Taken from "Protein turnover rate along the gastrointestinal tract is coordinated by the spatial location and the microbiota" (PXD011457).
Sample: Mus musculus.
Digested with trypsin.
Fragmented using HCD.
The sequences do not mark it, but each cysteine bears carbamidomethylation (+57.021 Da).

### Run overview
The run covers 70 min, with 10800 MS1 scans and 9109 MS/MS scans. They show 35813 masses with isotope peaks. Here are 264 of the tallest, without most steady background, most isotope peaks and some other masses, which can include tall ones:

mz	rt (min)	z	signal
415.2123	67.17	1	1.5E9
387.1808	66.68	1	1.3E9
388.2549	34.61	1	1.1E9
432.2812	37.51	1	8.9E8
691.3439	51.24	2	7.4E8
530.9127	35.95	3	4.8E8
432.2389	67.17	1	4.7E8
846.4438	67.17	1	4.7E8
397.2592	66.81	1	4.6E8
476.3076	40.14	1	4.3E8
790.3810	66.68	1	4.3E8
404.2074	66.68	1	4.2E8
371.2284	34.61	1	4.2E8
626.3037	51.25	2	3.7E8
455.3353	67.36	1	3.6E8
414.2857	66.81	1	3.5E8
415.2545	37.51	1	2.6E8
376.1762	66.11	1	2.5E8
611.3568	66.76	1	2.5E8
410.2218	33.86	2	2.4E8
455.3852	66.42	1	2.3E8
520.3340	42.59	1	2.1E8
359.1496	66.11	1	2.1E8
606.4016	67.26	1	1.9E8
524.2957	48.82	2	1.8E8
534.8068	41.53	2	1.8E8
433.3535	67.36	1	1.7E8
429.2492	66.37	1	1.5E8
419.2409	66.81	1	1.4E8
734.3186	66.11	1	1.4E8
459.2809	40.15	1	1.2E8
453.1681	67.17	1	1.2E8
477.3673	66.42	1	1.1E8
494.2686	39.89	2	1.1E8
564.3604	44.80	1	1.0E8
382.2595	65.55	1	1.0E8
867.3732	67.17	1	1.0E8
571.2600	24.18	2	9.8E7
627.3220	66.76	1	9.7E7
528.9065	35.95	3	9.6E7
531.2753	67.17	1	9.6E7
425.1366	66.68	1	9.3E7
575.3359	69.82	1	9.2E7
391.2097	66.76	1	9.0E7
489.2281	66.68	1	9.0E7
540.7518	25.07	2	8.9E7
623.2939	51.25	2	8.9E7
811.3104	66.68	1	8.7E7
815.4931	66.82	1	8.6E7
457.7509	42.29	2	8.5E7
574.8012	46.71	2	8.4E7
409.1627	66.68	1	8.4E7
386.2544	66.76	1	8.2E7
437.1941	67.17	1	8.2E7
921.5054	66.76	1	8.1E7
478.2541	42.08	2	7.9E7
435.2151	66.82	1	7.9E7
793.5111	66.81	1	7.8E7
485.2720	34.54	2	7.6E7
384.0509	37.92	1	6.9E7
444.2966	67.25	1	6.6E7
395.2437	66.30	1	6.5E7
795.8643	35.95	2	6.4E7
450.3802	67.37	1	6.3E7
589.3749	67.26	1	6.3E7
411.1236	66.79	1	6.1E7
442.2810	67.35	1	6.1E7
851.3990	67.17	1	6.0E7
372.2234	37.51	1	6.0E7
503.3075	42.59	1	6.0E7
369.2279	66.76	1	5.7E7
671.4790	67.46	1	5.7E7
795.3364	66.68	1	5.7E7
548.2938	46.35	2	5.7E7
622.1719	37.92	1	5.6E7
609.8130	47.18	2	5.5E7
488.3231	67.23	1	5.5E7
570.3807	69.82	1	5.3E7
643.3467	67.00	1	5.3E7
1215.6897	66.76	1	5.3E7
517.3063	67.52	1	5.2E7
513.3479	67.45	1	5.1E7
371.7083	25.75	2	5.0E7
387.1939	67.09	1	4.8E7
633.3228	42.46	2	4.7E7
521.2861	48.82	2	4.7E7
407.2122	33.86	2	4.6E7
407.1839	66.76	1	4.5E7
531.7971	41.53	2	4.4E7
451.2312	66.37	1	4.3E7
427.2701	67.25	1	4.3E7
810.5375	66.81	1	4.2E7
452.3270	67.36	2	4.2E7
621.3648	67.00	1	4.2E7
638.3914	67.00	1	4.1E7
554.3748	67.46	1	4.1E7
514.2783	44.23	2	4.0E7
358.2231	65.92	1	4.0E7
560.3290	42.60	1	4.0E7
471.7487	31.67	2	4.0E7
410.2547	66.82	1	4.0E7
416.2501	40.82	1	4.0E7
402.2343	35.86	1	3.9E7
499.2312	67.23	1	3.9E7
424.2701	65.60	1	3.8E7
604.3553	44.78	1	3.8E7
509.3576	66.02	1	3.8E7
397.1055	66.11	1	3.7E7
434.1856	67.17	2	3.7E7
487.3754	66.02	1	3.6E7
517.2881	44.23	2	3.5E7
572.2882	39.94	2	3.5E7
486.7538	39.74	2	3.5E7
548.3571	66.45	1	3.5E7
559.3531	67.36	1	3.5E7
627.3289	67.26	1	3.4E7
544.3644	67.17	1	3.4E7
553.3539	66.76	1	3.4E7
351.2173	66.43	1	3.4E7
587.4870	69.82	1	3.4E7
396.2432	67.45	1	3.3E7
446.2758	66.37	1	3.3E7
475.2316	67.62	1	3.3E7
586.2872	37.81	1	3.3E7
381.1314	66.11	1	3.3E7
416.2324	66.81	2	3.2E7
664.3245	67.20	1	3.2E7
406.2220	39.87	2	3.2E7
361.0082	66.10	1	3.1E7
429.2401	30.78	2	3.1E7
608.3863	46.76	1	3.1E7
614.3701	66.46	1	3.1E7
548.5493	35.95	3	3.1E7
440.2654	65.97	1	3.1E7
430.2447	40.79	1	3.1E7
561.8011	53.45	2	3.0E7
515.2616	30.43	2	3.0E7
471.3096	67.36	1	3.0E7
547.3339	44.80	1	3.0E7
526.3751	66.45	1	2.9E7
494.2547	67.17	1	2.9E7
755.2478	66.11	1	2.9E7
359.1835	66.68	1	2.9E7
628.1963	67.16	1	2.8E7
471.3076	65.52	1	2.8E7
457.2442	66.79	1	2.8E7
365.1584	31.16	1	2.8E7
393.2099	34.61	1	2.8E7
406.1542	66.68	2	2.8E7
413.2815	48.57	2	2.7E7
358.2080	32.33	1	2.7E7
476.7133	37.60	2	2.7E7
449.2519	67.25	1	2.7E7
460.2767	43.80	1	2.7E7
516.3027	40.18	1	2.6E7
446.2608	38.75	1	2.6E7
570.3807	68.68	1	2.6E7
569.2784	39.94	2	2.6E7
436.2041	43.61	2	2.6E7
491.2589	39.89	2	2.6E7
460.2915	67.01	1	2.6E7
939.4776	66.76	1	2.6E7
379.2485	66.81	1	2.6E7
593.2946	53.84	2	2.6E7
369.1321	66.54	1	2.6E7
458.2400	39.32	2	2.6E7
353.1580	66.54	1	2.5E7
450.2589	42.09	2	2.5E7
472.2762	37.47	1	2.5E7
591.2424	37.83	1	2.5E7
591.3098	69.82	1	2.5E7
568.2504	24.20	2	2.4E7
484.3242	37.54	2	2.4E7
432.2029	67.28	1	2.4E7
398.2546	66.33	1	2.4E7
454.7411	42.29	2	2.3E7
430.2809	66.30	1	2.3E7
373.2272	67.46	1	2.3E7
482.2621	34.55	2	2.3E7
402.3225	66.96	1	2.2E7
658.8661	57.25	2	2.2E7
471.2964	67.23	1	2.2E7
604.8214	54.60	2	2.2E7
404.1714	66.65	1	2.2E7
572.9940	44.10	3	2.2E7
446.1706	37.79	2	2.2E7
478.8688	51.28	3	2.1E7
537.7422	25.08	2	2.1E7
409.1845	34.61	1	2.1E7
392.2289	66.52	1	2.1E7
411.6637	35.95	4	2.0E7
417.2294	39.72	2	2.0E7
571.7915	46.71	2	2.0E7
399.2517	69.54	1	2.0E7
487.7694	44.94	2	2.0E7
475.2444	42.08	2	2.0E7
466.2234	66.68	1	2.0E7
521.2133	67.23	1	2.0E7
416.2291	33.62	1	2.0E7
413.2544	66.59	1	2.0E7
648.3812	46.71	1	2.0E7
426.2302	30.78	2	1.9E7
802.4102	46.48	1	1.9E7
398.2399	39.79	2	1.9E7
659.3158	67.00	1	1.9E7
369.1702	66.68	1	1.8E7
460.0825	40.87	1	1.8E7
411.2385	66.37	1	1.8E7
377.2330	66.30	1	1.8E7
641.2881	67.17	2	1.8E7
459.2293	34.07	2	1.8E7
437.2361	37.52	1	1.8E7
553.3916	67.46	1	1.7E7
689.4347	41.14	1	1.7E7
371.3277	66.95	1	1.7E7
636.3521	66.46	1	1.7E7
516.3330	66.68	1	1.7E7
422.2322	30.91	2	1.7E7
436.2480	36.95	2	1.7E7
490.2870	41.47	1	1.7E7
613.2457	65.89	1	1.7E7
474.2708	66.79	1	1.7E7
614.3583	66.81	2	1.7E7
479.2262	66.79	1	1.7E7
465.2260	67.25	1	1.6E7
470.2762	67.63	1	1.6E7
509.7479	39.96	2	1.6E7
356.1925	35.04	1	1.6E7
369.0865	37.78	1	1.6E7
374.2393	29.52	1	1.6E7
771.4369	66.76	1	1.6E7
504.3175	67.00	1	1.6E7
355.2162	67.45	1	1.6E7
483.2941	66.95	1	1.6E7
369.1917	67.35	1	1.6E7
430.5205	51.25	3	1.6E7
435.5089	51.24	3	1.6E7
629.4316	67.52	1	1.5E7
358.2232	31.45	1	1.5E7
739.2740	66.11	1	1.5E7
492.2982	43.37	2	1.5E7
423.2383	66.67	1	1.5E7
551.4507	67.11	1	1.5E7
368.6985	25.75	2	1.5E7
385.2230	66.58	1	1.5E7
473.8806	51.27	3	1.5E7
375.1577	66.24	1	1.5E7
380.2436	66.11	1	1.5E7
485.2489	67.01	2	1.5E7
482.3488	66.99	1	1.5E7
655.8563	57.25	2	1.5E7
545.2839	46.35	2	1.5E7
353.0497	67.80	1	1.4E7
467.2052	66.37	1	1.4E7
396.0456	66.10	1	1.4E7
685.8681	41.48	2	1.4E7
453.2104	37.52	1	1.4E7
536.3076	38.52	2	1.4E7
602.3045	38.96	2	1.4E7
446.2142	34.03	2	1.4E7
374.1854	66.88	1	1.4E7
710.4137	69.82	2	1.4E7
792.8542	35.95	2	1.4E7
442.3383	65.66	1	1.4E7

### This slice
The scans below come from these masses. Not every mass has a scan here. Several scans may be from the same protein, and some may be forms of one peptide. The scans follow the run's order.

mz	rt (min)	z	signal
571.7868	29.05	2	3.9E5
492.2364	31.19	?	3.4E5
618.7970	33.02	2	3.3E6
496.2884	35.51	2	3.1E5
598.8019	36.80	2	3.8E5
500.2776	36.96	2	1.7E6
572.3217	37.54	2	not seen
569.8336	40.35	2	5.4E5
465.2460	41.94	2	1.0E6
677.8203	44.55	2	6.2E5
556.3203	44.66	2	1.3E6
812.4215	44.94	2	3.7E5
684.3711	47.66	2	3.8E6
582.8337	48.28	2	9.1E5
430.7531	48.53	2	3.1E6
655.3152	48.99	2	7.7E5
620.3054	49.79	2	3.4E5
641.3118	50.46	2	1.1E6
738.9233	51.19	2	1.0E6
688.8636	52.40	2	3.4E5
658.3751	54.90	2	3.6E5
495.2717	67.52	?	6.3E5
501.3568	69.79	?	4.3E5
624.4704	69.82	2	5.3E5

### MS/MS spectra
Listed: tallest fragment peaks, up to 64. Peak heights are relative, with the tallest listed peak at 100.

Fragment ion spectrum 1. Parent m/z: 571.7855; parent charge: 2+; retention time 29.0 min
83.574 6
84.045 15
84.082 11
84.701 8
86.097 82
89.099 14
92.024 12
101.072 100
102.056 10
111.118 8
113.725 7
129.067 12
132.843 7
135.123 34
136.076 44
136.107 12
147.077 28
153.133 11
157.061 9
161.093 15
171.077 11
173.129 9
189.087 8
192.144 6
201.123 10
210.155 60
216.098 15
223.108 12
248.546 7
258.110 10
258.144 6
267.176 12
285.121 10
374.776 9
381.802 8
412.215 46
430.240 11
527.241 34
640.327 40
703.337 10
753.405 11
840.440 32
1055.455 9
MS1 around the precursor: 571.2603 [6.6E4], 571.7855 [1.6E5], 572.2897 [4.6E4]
Proposed peptide: SSQSLLDSDGK[Label:13C(6)]
Confidence: 0.99
Fragment ions: imm(Q-NH3) 84.045, imm(L/I) 86.097, imm(Q) 101.072, y1-H2O 135.123, y1-NH3 136.107, a2 147.077, y1 153.133, b2-H2O 157.061, int. SL-CO 173.129, y2-H2O 192.144, int. SL 201.123, y2 210.155, int. SQ 216.098, b3-H2O 285.121, y4 412.215, y5 527.241, y6 640.327, y7 753.405, y8 840.440

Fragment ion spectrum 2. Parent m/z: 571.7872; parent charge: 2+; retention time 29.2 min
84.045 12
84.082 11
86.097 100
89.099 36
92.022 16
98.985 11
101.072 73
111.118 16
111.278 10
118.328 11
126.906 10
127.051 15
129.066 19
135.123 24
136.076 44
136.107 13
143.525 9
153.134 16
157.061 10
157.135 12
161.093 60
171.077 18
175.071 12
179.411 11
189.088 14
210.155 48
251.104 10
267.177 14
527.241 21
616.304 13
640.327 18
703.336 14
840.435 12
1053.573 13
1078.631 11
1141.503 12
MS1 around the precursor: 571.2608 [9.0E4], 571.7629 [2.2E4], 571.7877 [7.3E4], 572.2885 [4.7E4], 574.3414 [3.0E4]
The same precursor as scan 1 and at about the same time. Recurring here: scan 1's y1, y2, y5, y6 and y8.
Proposed peptide: SSQSLLDSDGK[Label:13C(6)]
Confidence: 0.99
Fragment ions: imm(Q-NH3) 84.045, imm(L/I) 86.097, imm(Q) 101.072, y1-H2O 135.123, y1-NH3 136.107, y1 153.134, b2-H2O 157.061, b2 175.071, y2 210.155, y5 527.241, y6 640.327, y8 840.435

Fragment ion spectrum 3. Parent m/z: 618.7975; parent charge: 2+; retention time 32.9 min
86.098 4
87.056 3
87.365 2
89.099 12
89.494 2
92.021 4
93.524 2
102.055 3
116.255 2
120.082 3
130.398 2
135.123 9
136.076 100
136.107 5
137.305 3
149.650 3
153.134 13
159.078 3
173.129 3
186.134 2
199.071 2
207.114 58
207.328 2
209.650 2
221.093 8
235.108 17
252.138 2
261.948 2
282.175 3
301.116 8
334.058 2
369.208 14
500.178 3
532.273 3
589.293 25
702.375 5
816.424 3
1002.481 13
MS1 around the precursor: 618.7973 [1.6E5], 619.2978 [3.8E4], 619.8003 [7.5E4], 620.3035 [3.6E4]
Proposed peptide: AYGENIGYSEK[Label:13C(6)]
Confidence: 0.99
Fragment ions: imm(L/I) 86.098, imm(N) 87.056, imm(E) 102.055, y1-H2O 135.123, imm(Y) 136.076, y1-NH3 136.107, y1 153.134, a2 207.114, int. YG 221.093, b2 235.108, y2 282.175, int. GEN 301.116, y3 369.208, y4 532.273, y5 589.293, y6 702.375, y7 816.424, y9 1002.481

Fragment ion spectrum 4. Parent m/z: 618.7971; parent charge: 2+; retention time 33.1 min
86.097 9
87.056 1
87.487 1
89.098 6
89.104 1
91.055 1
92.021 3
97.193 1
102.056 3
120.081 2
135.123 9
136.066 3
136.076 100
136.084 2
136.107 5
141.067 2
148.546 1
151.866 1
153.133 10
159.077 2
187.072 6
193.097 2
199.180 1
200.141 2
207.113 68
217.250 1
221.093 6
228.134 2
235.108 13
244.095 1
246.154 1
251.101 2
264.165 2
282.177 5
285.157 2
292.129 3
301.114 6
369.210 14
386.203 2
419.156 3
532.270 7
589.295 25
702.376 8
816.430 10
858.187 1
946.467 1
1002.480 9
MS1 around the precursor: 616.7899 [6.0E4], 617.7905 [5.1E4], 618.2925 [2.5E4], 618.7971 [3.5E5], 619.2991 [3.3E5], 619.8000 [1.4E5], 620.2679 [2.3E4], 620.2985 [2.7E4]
The same precursor as scan 3 and at about the same time. Recurring here: that scan's y1, y2, y3, y4, y5, y6, y7 and y9.
Proposed peptide: AYGENIGYSEK[Label:13C(6)]
Confidence: 0.99
Fragment ions: imm(L/I) 86.097, imm(N) 87.056, imm(E) 102.056, y1-H2O 135.123, imm(Y) 136.076, y1-NH3 136.107, y1 153.133, int. GE-CO 159.077, int. GE 187.072, int. YG-CO 193.097, int. NI-CO 200.141, a2 207.113, int. YG 221.093, int. NI 228.134, b2 235.108, int. EN 244.095, int. YS 251.101, y2-H2O 264.165, y2 282.177, int. NIG 285.157, b3 292.129, int. GEN 301.114, y3 369.210, y4 532.270, y5 589.295, y6 702.376, y7 816.430, y9 1002.480

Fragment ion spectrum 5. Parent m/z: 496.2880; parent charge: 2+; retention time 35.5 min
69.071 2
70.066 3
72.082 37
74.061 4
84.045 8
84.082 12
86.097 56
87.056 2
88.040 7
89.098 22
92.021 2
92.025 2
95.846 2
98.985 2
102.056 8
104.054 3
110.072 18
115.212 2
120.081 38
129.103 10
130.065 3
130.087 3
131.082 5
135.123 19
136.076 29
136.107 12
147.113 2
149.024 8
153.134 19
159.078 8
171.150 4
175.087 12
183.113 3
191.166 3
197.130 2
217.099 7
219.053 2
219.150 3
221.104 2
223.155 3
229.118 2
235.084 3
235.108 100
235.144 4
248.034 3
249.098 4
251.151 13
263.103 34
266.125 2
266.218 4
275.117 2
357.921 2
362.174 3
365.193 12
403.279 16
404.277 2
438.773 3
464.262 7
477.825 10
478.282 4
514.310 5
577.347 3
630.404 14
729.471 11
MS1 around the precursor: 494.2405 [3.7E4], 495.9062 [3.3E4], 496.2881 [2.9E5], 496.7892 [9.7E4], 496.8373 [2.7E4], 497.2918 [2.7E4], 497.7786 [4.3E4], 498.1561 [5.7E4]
Proposed peptide: DFVVQHLK[Label:13C(6)]
Confidence: 0.99
Fragment ions: imm(V) 72.082, imm(Q-NH3) 84.045, imm(L/I) 86.097, a1 88.040, imm(H) 110.072, imm(F) 120.081, y1-H2O 135.123, y1-NH3 136.107, y1 153.134, int. HL-CO 223.155, a2 235.108, int. HL 251.151, b2 263.103, int. QH 266.125, y2 266.218, b3 362.174, int. VQH 365.193, y3 403.279, y7^2 438.773, int. VVQH 464.262, int. VQHL 478.282, y4-NH3 514.310, y5 630.404, y6 729.471

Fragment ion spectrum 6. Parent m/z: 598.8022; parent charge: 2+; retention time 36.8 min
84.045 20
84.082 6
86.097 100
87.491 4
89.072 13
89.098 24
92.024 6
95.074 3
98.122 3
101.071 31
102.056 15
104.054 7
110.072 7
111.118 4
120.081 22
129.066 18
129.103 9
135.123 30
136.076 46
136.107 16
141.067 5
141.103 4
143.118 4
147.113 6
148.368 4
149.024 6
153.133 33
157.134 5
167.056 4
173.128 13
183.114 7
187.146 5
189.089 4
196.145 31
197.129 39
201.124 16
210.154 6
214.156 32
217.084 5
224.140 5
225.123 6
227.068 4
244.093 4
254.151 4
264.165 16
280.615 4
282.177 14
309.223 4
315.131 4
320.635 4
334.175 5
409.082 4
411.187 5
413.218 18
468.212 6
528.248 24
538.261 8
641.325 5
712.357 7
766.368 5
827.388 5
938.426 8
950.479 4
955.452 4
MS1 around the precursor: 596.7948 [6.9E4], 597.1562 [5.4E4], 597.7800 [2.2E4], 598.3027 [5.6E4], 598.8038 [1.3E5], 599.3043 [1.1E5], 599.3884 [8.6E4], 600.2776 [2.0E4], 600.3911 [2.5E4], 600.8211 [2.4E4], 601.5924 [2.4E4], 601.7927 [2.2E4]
Proposed peptide: QIQDAIDMEK[Label:13C(6)]
Confidence: 0.99
Fragment ions: imm(E-H2O) 84.045, imm(L/I) 86.097, a1 101.071, imm(E) 102.056, imm(M) 104.054, y1-H2O 135.123, y1-NH3 136.107, y1 153.133, a2 214.156, b2-H2O 224.140, b2-NH3 225.123, int. QD 244.093, y2-H2O 264.165, y2 282.177, int. QDA 315.131, y3 413.218, b4-NH3 468.212, y4 528.248, b5-H2O 538.261, y5 641.325, y6 712.357, b7-H2O 766.368, y7 827.388, y8-NH3 938.426, y8 955.452

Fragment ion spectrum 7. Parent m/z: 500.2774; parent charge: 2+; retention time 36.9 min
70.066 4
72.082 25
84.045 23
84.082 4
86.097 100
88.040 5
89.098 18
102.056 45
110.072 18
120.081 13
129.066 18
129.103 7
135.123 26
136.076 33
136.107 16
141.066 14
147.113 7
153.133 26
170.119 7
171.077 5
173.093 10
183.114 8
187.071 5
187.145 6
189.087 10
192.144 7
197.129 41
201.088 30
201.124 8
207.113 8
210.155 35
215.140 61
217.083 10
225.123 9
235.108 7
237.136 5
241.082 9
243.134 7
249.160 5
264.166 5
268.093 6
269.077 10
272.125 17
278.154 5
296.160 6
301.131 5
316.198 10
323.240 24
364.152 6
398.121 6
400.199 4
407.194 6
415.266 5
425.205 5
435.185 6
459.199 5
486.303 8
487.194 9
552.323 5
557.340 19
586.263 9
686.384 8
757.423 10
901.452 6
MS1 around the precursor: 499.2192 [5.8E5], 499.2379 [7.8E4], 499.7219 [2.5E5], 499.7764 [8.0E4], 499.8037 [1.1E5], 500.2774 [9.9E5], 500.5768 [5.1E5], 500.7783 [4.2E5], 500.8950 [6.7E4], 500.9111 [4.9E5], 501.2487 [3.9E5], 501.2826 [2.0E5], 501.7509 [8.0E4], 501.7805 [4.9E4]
Proposed peptide: EIAEAYLGK[Label:13C(6)]
Confidence: 0.99
Fragment ions: imm(E-H2O) 84.045, imm(L/I) 86.097, a1 102.056, y1-H2O 135.123, imm(Y) 136.076, y1-NH3 136.107, y1 153.133, int. AE-CO 173.093, y2-H2O 192.144, int. AE 201.088, int. AY-CO 207.113, y2 210.155, a2 215.140, b2-H2O 225.123, int. AY 235.108, b2 243.134, int. AEA 272.125, b3-H2O 296.160, y3 323.240, int. EAY 364.152, b4-H2O 425.205, y4 486.303, y5 557.340, y6 686.384, y7 757.423

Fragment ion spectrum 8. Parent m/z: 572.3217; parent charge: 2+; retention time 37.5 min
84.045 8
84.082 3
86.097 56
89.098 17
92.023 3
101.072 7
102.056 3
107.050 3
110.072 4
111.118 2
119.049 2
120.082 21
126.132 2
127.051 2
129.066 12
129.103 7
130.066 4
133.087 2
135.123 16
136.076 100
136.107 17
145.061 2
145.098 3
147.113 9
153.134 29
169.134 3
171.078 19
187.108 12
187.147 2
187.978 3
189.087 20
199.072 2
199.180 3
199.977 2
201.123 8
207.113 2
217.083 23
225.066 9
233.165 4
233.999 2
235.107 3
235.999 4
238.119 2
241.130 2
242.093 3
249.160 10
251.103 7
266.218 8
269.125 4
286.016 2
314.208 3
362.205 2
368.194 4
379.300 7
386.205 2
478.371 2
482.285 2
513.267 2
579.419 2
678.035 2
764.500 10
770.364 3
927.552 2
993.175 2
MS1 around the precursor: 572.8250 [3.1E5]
Proposed peptide: TDYGQTVIIK[Label:13C(6)]
Confidence: 0.99
Fragment ions: imm(Q-NH3) 84.045, imm(L/I) 86.097, imm(Q) 101.072, y1-H2O 135.123, imm(Y) 136.076, y1-NH3 136.107, y1 153.134, a2 189.087, b2-H2O 199.072, int. TV 201.123, b2 217.083, y2 266.218, int. TVI 314.208, y3 379.300, int. GQTV 386.205, y4 478.371, y5 579.419, y7 764.500

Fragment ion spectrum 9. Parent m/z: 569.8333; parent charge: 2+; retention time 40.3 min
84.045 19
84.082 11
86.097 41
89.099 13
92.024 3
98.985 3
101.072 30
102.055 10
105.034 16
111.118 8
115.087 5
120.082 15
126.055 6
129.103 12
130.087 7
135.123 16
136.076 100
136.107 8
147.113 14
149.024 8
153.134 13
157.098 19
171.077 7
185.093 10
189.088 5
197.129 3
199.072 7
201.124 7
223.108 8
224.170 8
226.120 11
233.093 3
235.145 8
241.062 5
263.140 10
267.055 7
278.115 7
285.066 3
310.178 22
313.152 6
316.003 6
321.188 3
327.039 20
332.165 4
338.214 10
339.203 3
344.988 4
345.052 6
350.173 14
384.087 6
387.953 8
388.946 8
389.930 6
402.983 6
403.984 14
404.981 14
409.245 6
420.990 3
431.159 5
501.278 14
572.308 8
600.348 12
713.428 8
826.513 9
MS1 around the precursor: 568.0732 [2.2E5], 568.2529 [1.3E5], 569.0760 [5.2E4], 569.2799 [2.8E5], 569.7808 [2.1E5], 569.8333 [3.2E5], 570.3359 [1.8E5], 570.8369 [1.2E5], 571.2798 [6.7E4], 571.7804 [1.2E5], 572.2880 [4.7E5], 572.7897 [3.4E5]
Proposed peptide: SPQLLVYNAK[Label:13C(6)]
Confidence: 0.99
Fragment ions: imm(Q-NH3) 84.045, imm(L/I) 86.097, imm(Q) 101.072, y1-H2O 135.123, imm(Y) 136.076, y1-NH3 136.107, y1 153.134, a2 157.098, b2 185.093, y2 224.170, b3 313.152, y3-NH3 321.188, y3 338.214, int. PQL 339.203, y4 501.278, y5 600.348, y6 713.428, y7 826.513

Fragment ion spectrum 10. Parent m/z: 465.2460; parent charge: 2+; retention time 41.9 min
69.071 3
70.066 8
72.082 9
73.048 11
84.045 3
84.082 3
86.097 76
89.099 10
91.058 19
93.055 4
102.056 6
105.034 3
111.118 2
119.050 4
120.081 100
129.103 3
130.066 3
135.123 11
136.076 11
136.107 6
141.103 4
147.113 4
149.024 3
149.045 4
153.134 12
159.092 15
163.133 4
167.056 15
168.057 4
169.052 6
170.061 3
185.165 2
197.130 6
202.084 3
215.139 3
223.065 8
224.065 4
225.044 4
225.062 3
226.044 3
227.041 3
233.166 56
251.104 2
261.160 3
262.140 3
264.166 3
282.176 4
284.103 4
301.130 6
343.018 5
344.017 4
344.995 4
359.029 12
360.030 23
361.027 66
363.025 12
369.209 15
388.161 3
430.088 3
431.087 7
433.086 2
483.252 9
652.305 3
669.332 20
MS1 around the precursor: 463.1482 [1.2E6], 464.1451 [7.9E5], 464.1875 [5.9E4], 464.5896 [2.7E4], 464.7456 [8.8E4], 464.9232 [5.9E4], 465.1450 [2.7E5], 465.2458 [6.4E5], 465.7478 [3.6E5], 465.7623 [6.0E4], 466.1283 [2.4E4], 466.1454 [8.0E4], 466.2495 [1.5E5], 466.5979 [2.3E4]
Proposed peptide: FIWNSEK[Label:13C(6)]
Confidence: 0.85
Other contenders: other (prob. 0.15)
Fragment ions: imm(E-H2O) 84.045, imm(L/I) 86.097, imm(E) 102.056, imm(F) 120.081, y1-H2O 135.123, y1-NH3 136.107, y1 153.134, imm(W) 159.092, int. NS 202.084, a2 233.166, b2 261.160, y2-H2O 264.166, y2 282.176, int. WN 301.130, y3 369.209, int. WNS 388.161, y4 483.252, y5-NH3 652.305, y5 669.332

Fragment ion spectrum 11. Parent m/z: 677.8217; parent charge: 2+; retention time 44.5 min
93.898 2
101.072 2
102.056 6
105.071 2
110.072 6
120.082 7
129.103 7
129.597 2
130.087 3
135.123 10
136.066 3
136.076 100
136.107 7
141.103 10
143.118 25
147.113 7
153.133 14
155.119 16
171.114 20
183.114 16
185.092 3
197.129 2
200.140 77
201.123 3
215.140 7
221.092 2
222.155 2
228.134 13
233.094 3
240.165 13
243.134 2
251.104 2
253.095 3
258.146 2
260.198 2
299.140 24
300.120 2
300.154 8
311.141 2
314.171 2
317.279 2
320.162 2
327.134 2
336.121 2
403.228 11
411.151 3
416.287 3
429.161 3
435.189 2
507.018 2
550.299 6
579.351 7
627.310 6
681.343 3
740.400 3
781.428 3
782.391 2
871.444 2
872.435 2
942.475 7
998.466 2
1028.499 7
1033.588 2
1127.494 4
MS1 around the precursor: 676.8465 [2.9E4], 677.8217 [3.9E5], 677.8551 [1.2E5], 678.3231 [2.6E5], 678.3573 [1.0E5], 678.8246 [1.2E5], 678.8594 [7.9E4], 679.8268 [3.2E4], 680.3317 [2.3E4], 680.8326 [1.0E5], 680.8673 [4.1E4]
Proposed peptide: NIEDTTMFYSK[Label:13C(6)]
Confidence: 0.99
Fragment ions: imm(E) 102.056, imm(F) 120.082, y1-H2O 135.123, imm(Y) 136.076, y1-NH3 136.107, y1 153.133, a2 200.140, int. IE-CO 215.140, y2-H2O 222.155, b2 228.134, int. TM 233.094, y2 240.165, int. IE 243.134, int. YS 251.104, int. FY 311.141, y3 403.228, y4 550.299, y5 681.343, y6 782.391, y8 998.466, y9 1127.494

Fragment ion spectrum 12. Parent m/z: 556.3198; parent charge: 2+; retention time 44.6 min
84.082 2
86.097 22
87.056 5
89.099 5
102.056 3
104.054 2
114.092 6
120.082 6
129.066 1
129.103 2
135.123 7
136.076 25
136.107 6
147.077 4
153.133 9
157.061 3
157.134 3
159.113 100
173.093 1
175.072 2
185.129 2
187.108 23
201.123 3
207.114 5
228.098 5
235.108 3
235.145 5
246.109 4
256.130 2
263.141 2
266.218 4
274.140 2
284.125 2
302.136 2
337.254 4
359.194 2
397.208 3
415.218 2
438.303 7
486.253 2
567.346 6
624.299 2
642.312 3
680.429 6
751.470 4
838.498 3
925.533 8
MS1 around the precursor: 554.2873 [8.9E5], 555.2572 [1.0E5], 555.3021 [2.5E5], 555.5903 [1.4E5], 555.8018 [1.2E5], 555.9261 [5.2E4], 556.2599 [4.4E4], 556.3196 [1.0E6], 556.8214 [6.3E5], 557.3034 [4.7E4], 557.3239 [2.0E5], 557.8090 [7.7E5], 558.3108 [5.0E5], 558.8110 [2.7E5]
Proposed peptide: SVSSAIETAIK[Label:13C(6)]
Confidence: 0.99
Fragment ions: imm(L/I) 86.097, imm(E) 102.056, y1-H2O 135.123, y1-NH3 136.107, int. SS-CO 147.077, y1 153.133, int. SS-H2O 157.061, int. AI-CO 157.134, a2 159.113, int. TA 173.093, int. SS 175.072, int. AI 185.129, b2 187.108, int. SSA-H2O 228.098, int. SSA 246.109, b3-H2O 256.130, y2 266.218, b3 274.140, int. ETA-H2O 284.125, int. ETA 302.136, y3 337.254, int. SSAI 359.194, int. AIET 415.218, y4 438.303, y5 567.346, y6 680.429, y7 751.470, y8 838.498, y9 925.533

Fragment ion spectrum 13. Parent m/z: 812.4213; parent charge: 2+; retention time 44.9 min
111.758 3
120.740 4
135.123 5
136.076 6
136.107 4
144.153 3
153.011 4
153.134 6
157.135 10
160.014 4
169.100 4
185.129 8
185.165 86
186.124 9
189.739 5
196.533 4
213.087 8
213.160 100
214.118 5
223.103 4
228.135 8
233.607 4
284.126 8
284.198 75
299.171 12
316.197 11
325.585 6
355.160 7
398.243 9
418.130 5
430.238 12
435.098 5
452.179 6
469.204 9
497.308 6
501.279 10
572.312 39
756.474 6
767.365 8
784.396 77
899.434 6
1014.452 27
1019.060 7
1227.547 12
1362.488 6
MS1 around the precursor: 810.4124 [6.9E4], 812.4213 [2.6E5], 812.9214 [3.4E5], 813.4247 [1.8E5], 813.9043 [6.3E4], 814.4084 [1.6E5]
Proposed peptide: VIAINVDDPDAANYK[Label:13C(6)]
Confidence: 0.99
Fragment ions: y1-H2O 135.123, imm(Y) 136.076, y1-NH3 136.107, y1 153.134, int. IA-CO 157.135, int. IA 185.129, a2 185.165, int. NV-CO 186.124, int. DP 213.087, b2 213.160, int. NV 214.118, int. IN 228.135, int. PDA 284.126, b3 284.198, y2-NH3 299.171, y2 316.197, int. PDAA 355.160, int. AINV 398.243, y3 430.238, int. PDAAN 469.204, y4 501.279, y5 572.312, y7-NH3 767.365, y7 784.396, y9 1014.452

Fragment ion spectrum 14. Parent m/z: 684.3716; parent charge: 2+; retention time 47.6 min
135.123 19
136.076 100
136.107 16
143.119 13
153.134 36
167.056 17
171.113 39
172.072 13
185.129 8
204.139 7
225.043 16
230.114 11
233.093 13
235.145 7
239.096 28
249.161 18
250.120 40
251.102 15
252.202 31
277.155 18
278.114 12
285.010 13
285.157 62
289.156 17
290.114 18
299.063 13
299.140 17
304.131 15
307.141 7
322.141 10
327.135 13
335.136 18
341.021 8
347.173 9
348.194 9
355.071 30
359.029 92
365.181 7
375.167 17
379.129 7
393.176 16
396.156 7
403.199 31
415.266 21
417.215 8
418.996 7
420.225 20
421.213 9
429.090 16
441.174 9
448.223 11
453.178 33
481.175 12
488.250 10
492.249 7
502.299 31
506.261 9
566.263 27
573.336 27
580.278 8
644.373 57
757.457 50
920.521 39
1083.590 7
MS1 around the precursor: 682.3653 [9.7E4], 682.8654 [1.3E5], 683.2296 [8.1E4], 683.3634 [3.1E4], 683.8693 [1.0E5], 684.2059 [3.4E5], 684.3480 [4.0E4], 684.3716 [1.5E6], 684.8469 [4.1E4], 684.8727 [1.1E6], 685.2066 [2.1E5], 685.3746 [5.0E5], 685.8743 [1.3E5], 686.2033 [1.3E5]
Proposed peptide: LGNYYIAASYVK[Label:13C(6)]
Confidence: 0.99
Fragment ions: y1-H2O 135.123, imm(Y) 136.076, y1-NH3 136.107, a2 143.119, y1 153.134, b2 171.113, int. GN 172.072, int. IA 185.129, int. AAS 230.114, int. SY-H2O 233.093, int. YI-CO 249.161, int. NY-CO 250.120, int. SY 251.102, y2 252.202, int. YI 277.155, int. NY 278.114, b3 285.157, int. YY-CO 299.140, int. ASY-H2O 304.131, int. ASY 322.141, int. YY 327.135, int. GNY 335.136, int. YIA 348.194, int. AASY 393.176, y3 415.266, a4 420.225, int. ASYV 421.213, b4 448.223, y4 502.299, y5 573.336, y6 644.373, y7 757.457, y8 920.521, y9 1083.590

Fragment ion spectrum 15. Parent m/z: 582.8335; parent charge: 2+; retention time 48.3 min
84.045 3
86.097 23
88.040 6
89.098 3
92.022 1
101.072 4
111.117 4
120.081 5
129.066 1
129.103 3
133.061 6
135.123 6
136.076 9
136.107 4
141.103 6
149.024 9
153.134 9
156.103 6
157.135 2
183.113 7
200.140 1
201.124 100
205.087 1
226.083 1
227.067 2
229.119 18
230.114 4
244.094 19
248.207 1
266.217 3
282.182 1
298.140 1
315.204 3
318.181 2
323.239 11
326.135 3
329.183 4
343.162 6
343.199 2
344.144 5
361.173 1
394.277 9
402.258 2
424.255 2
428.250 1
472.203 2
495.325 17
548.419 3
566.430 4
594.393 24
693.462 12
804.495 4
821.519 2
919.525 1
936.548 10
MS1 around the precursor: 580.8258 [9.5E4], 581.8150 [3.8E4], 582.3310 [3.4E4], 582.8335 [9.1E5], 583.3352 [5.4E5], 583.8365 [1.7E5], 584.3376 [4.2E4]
Proposed peptide: DIDQVVTAGLK[Label:13C(6)]
Confidence: 0.99
Fragment ions: imm(Q-NH3) 84.045, imm(L/I) 86.097, a1 88.040, imm(Q) 101.072, int. AG 129.066, y1-H2O 135.123, y1-NH3 136.107, y1 153.134, a2 201.124, b2 229.119, int. TAG 230.114, int. DQ 244.094, y2-H2O 248.207, y2 266.217, y3 323.239, b3-H2O 326.135, int. VTAG 329.183, int. DQV 343.162, int. TAGL 343.199, b3 344.144, y4 394.277, y8-H2O^2 402.258, int. QVVT 428.250, b4 472.203, y5 495.325, y6 594.393, y7 693.462, y8-NH3 804.495, y8 821.519, y9-NH3 919.525, y9 936.548

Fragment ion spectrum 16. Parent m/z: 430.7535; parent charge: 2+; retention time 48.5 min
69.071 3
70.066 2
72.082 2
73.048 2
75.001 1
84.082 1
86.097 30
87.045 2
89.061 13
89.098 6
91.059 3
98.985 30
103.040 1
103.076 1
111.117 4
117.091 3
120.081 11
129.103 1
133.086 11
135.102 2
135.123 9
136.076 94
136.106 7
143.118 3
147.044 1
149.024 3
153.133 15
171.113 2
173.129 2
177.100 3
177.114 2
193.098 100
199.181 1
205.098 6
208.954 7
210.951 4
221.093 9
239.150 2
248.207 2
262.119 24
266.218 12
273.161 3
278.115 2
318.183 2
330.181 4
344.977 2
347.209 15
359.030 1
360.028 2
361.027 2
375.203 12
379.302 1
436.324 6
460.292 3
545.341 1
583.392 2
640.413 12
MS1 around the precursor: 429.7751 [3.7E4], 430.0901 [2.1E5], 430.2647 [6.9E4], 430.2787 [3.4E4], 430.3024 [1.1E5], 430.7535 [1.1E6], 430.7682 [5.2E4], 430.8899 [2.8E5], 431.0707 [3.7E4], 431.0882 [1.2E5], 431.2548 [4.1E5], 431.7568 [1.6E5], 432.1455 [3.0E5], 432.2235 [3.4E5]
Proposed peptide: GYGFGLIK[Label:13C(6)]
Confidence: 0.99
Fragment ions: imm(L/I) 86.097, imm(F) 120.081, y1-H2O 135.123, imm(Y) 136.076, y1-NH3 136.106, int. GL-CO 143.118, y1 153.133, int. GL 171.113, a2 193.098, int. GF 205.098, b2 221.093, y2-H2O 248.207, int. GFG 262.119, y2 266.218, b3 278.115, int. FGL 318.183, int. GFGL 375.203, y3 379.302, y4 436.324, y5 583.392, y6 640.413

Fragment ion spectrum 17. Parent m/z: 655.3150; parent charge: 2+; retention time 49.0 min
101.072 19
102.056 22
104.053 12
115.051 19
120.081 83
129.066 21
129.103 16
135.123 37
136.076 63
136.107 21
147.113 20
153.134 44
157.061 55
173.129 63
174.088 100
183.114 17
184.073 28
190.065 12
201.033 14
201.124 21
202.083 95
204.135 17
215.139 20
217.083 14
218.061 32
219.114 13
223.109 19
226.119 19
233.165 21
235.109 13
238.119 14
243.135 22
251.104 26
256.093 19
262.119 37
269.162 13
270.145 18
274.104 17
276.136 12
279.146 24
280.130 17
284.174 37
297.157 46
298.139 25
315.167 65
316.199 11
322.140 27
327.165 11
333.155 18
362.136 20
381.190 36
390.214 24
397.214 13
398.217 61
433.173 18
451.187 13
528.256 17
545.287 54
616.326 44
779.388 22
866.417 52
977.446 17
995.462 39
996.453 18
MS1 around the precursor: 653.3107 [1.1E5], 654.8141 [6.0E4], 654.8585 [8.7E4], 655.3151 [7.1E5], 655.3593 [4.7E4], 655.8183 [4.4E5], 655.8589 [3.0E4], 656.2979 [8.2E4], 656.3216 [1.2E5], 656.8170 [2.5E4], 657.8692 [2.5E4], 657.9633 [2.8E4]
Proposed peptide: NSLESYAFNMK[Label:13C(6)]
Confidence: 0.99
Fragment ions: imm(E) 102.056, imm(M) 104.053, imm(F) 120.081, y1-H2O 135.123, imm(Y) 136.076, y1-NH3 136.107, y1 153.134, int. SL-CO 173.129, a2 174.088, int. SL-H2O 183.114, b2-H2O 184.073, int. SL 201.124, b2 202.083, int. LE-CO 215.139, int. ES 217.083, int. AF 219.114, int. SY-CO 223.109, int. YA 235.109, int. LE 243.135, int. SY 251.104, int. FN 262.119, y2 284.174, b3-H2O 297.157, b3-NH3 298.139, b3 315.167, int. SYA 322.140, int. AFN 333.155, y3-NH3 381.190, y3 398.217, int. ESYA 451.187, y4-NH3 528.256, y4 545.287, y5 616.326, y6 779.388, y7 866.417, y8-H2O 977.446, y8 995.462

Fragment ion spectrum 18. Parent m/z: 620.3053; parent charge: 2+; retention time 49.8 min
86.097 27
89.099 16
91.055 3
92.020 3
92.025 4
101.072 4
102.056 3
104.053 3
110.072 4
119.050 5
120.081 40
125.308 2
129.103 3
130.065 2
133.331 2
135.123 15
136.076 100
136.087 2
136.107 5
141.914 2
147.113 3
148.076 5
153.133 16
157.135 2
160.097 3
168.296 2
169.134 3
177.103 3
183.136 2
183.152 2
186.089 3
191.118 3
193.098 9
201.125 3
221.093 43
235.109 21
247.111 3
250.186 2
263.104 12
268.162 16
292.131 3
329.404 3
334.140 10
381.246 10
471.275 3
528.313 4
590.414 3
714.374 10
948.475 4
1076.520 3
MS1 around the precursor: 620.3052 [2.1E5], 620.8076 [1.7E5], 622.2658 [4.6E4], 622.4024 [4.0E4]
Proposed peptide: YGASFGEFIDK[Label:13C(6)]
Confidence: 0.99
Fragment ions: imm(L/I) 86.097, imm(E) 102.056, imm(F) 120.081, y1-H2O 135.123, imm(Y) 136.076, y1-NH3 136.107, y1 153.133, a2 193.098, b2 221.093, int. SF 235.109, y2 268.162, b3 292.131, int. FGE 334.140, y3 381.246, y4 528.313, y6 714.374, y8 948.475, y10 1076.520

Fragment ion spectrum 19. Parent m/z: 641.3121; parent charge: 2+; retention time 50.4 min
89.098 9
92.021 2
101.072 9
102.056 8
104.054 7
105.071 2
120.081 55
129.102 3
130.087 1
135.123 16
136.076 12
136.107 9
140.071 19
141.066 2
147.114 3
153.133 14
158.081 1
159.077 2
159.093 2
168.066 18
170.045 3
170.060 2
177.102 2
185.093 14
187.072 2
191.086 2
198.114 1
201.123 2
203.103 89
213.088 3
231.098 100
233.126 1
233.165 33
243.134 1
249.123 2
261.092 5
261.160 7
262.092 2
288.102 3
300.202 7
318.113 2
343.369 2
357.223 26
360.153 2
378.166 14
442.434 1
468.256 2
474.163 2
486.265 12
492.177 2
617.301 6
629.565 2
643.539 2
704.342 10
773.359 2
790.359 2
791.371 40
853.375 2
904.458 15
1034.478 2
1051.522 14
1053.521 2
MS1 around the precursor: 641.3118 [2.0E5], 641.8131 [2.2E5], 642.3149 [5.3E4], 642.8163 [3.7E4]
Proposed peptide: TEFISSMEGFK[Label:13C(6)]
Confidence: 0.99
Fragment ions: imm(E) 102.056, imm(M) 104.054, imm(F) 120.081, y1-H2O 135.123, y1-NH3 136.107, y1 153.133, int. EG-CO 159.077, int. EG 187.072, int. IS 201.123, a2 203.103, b2-H2O 213.088, b2 231.098, int. FI-CO 233.165, int. ME 261.092, int. FI 261.160, y2 300.202, int. MEG 318.113, y3 357.223, b3-H2O 360.153, b3 378.166, y4-H2O 468.256, y4 486.265, y5 617.301, y6 704.342, y7-H2O 773.359, y7 791.371, y8 904.458, y9 1051.522

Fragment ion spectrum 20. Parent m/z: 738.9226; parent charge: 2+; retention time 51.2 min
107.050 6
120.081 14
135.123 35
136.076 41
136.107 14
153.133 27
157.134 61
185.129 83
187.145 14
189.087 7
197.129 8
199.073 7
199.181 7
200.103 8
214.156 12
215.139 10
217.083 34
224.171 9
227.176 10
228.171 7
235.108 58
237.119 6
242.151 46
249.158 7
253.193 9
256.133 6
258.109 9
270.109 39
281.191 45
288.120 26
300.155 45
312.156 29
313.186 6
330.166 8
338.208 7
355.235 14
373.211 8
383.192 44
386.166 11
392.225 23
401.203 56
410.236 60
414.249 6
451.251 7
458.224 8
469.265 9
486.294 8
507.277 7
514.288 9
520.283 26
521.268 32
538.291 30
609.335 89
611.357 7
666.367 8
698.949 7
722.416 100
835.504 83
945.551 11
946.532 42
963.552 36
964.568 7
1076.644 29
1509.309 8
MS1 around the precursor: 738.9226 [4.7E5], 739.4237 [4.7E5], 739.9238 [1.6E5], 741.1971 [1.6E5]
Proposed peptide: LADTLQILAQEGAK[Label:13C(6)]
Confidence: 0.99
Fragment ions: y1-H2O 135.123, y1-NH3 136.107, y1 153.133, a2 157.134, b2 185.129, int. TL-CO 187.145, int. DT-CO 189.087, int. TL-H2O 197.129, int. DT-H2O 199.073, int. IL-CO 199.181, int. AQ 200.103, int. LQ-CO 214.156, int. TL 215.139, int. DT 217.083, y2 224.171, int. IL 227.176, int. LQ 242.151, int. QE 258.109, int. ADT-H2O 270.109, y3 281.191, int. ADT 288.120, b3 300.155, int. DTL-H2O 312.156, int. LAQ 313.186, int. DTL 330.166, int. LQI 355.235, a4 373.211, b4-H2O 383.192, int. AQEG 386.166, y4-H2O 392.225, b4 401.203, y4 410.236, int. DTLQ 458.224, a5 486.294, b5 514.288, y5-H2O 520.283, y5-NH3 521.268, y5 538.291, y6 609.335, y7 722.416, y8 835.504, y9-H2O 945.551, y9-NH3 946.532, y9 963.552, y10 1076.644

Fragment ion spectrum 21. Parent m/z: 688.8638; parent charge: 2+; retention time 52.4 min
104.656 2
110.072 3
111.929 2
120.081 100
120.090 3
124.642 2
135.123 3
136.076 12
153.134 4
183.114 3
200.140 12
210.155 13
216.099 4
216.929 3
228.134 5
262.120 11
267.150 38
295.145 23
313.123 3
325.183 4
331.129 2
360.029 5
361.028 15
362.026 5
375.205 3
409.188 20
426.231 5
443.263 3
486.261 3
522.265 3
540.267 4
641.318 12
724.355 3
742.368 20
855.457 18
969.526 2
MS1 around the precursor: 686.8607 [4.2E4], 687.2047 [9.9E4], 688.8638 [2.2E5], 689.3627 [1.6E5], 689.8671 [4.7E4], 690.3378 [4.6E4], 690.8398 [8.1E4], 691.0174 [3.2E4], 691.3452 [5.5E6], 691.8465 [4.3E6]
Proposed peptide: FFNILTTNTDGK[Label:13C(6)]
Confidence: 0.99
Fragment ions: imm(F) 120.081, y1-H2O 135.123, y1 153.134, int. NI-CO 200.140, y2 210.155, int. TN 216.099, int. NI 228.134, int. FN 262.120, a2 267.150, b2 295.145, y3 325.183, int. FNI 375.205, b3 409.188, y4 426.231, b4 522.265, y5 540.267, y6 641.318, y7-H2O 724.355, y7 742.368, y8 855.457

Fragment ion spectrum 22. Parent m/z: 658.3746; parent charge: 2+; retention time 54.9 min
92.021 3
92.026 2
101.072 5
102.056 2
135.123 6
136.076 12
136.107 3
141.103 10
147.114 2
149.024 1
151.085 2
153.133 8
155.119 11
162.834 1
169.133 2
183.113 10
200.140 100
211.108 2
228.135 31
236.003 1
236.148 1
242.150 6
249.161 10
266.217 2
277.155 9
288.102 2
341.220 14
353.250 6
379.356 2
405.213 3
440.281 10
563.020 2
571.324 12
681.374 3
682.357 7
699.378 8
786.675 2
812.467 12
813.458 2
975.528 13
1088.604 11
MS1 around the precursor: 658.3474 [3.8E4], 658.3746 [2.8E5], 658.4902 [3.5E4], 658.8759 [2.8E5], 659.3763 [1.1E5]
Proposed peptide: NILYLQMSSLK[Label:13C(6)]
Confidence: 0.99
Fragment ions: imm(Q) 101.072, y1-H2O 135.123, imm(Y) 136.076, y1-NH3 136.107, y1 153.133, a2 200.140, b2-NH3 211.108, b2 228.135, int. LQ 242.150, int. LY-CO 249.161, y2 266.217, int. LY 277.155, b3 341.220, y3 353.250, int. YLQ 405.213, y4 440.281, y5 571.324, y6-H2O 681.374, y6-NH3 682.357, y6 699.378, y7 812.467, y8 975.528, y9 1088.604

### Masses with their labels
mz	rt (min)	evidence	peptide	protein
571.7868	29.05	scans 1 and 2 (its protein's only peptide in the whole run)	SSQSLLDSDGK[Label:13C(6)]	Ig-like domain-containing protein (I6L998) (rests on one peptide)
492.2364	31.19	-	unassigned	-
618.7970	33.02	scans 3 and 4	AYGENIGYSEK[Label:13C(6)]	Atp1b1
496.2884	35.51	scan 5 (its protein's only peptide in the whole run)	DFVVQHLK[Label:13C(6)]	Susd2 (rests on one peptide)
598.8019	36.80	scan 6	QIQDAIDMEK[Label:13C(6)]	Atp5pb
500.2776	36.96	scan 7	EIAEAYLGK[Label:13C(6)]	Hspa8
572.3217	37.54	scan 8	TDYGQTVIIK[Label:13C(6)]	Muc13
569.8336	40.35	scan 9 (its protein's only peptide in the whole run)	SPQLLVYNAK[Label:13C(6)]	Igk (rests on one peptide)
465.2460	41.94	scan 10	FIWNSEK[Label:13C(6)]	Atp1b1
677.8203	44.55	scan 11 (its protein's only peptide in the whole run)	NIEDTTMFYSK[Label:13C(6)]	Glod5 (rests on one peptide)
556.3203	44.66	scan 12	SVSSAIETAIK[Label:13C(6)]	Muc13
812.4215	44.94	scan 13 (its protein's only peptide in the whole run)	VIAINVDDPDAANYK[Label:13C(6)]	Ppa1 (rests on one peptide)
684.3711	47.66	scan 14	LGNYYIAASYVK[Label:13C(6)]	Ggh
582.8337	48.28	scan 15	DIDQVVTAGLK[Label:13C(6)]	Ggt1
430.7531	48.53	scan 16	GYGFGLIK[Label:13C(6)]	Vdac1
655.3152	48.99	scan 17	NSLESYAFNMK[Label:13C(6)]	Hspa8
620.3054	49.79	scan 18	YGASFGEFIDK[Label:13C(6)]	Atp5pb
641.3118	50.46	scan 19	TEFISSMEGFK[Label:13C(6)]	Ggh
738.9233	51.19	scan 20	LADTLQILAQEGAK[Label:13C(6)]	Ggt1
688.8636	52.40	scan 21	FFNILTTNTDGK[Label:13C(6)]	Ggh
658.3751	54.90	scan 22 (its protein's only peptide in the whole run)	NILYLQMSSLK[Label:13C(6)]	Ighv5-16 (rests on one peptide)
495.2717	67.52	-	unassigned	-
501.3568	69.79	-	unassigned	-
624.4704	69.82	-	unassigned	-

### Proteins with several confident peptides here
- Scans 3, 4 and 10: 2 peptides of Sodium/potassium-transporting ATPase subunit beta-1 (Atp1b1, P14094). These scans cover residues 15-21 and 279-289 of its 304 residues.
- Scans 6 and 18: 2 peptides of ATP synthase peripheral stalk subunit b, mitochondrial (Atp5pb, Q9CQQ7). These scans cover residues 116-126 and 145-154 of its 256 residues.
- Scans 7 and 17: 2 peptides of Heat shock cognate 71 kDa protein (Hspa8, P63017). These scans cover residues 129-137 and 540-550 of its 646 residues.
- Scans 8 and 12: 2 peptides of Mucin-13 (Muc13, P19467). These scans cover residues 318-327 and 365-375 of its 573 residues.
- Scans 14, 19 and 21: 3 peptides of Gamma-glutamyl hydrolase (Ggh, Q9Z0L8). These scans cover residues 50-61 and 212-234 of its 317 residues.
- Scans 15 and 20: 2 peptides of Glutathione hydrolase 1 proenzyme (Ggt1, Q60928). These scans cover residues 212-225 and 517-527 of its 568 residues.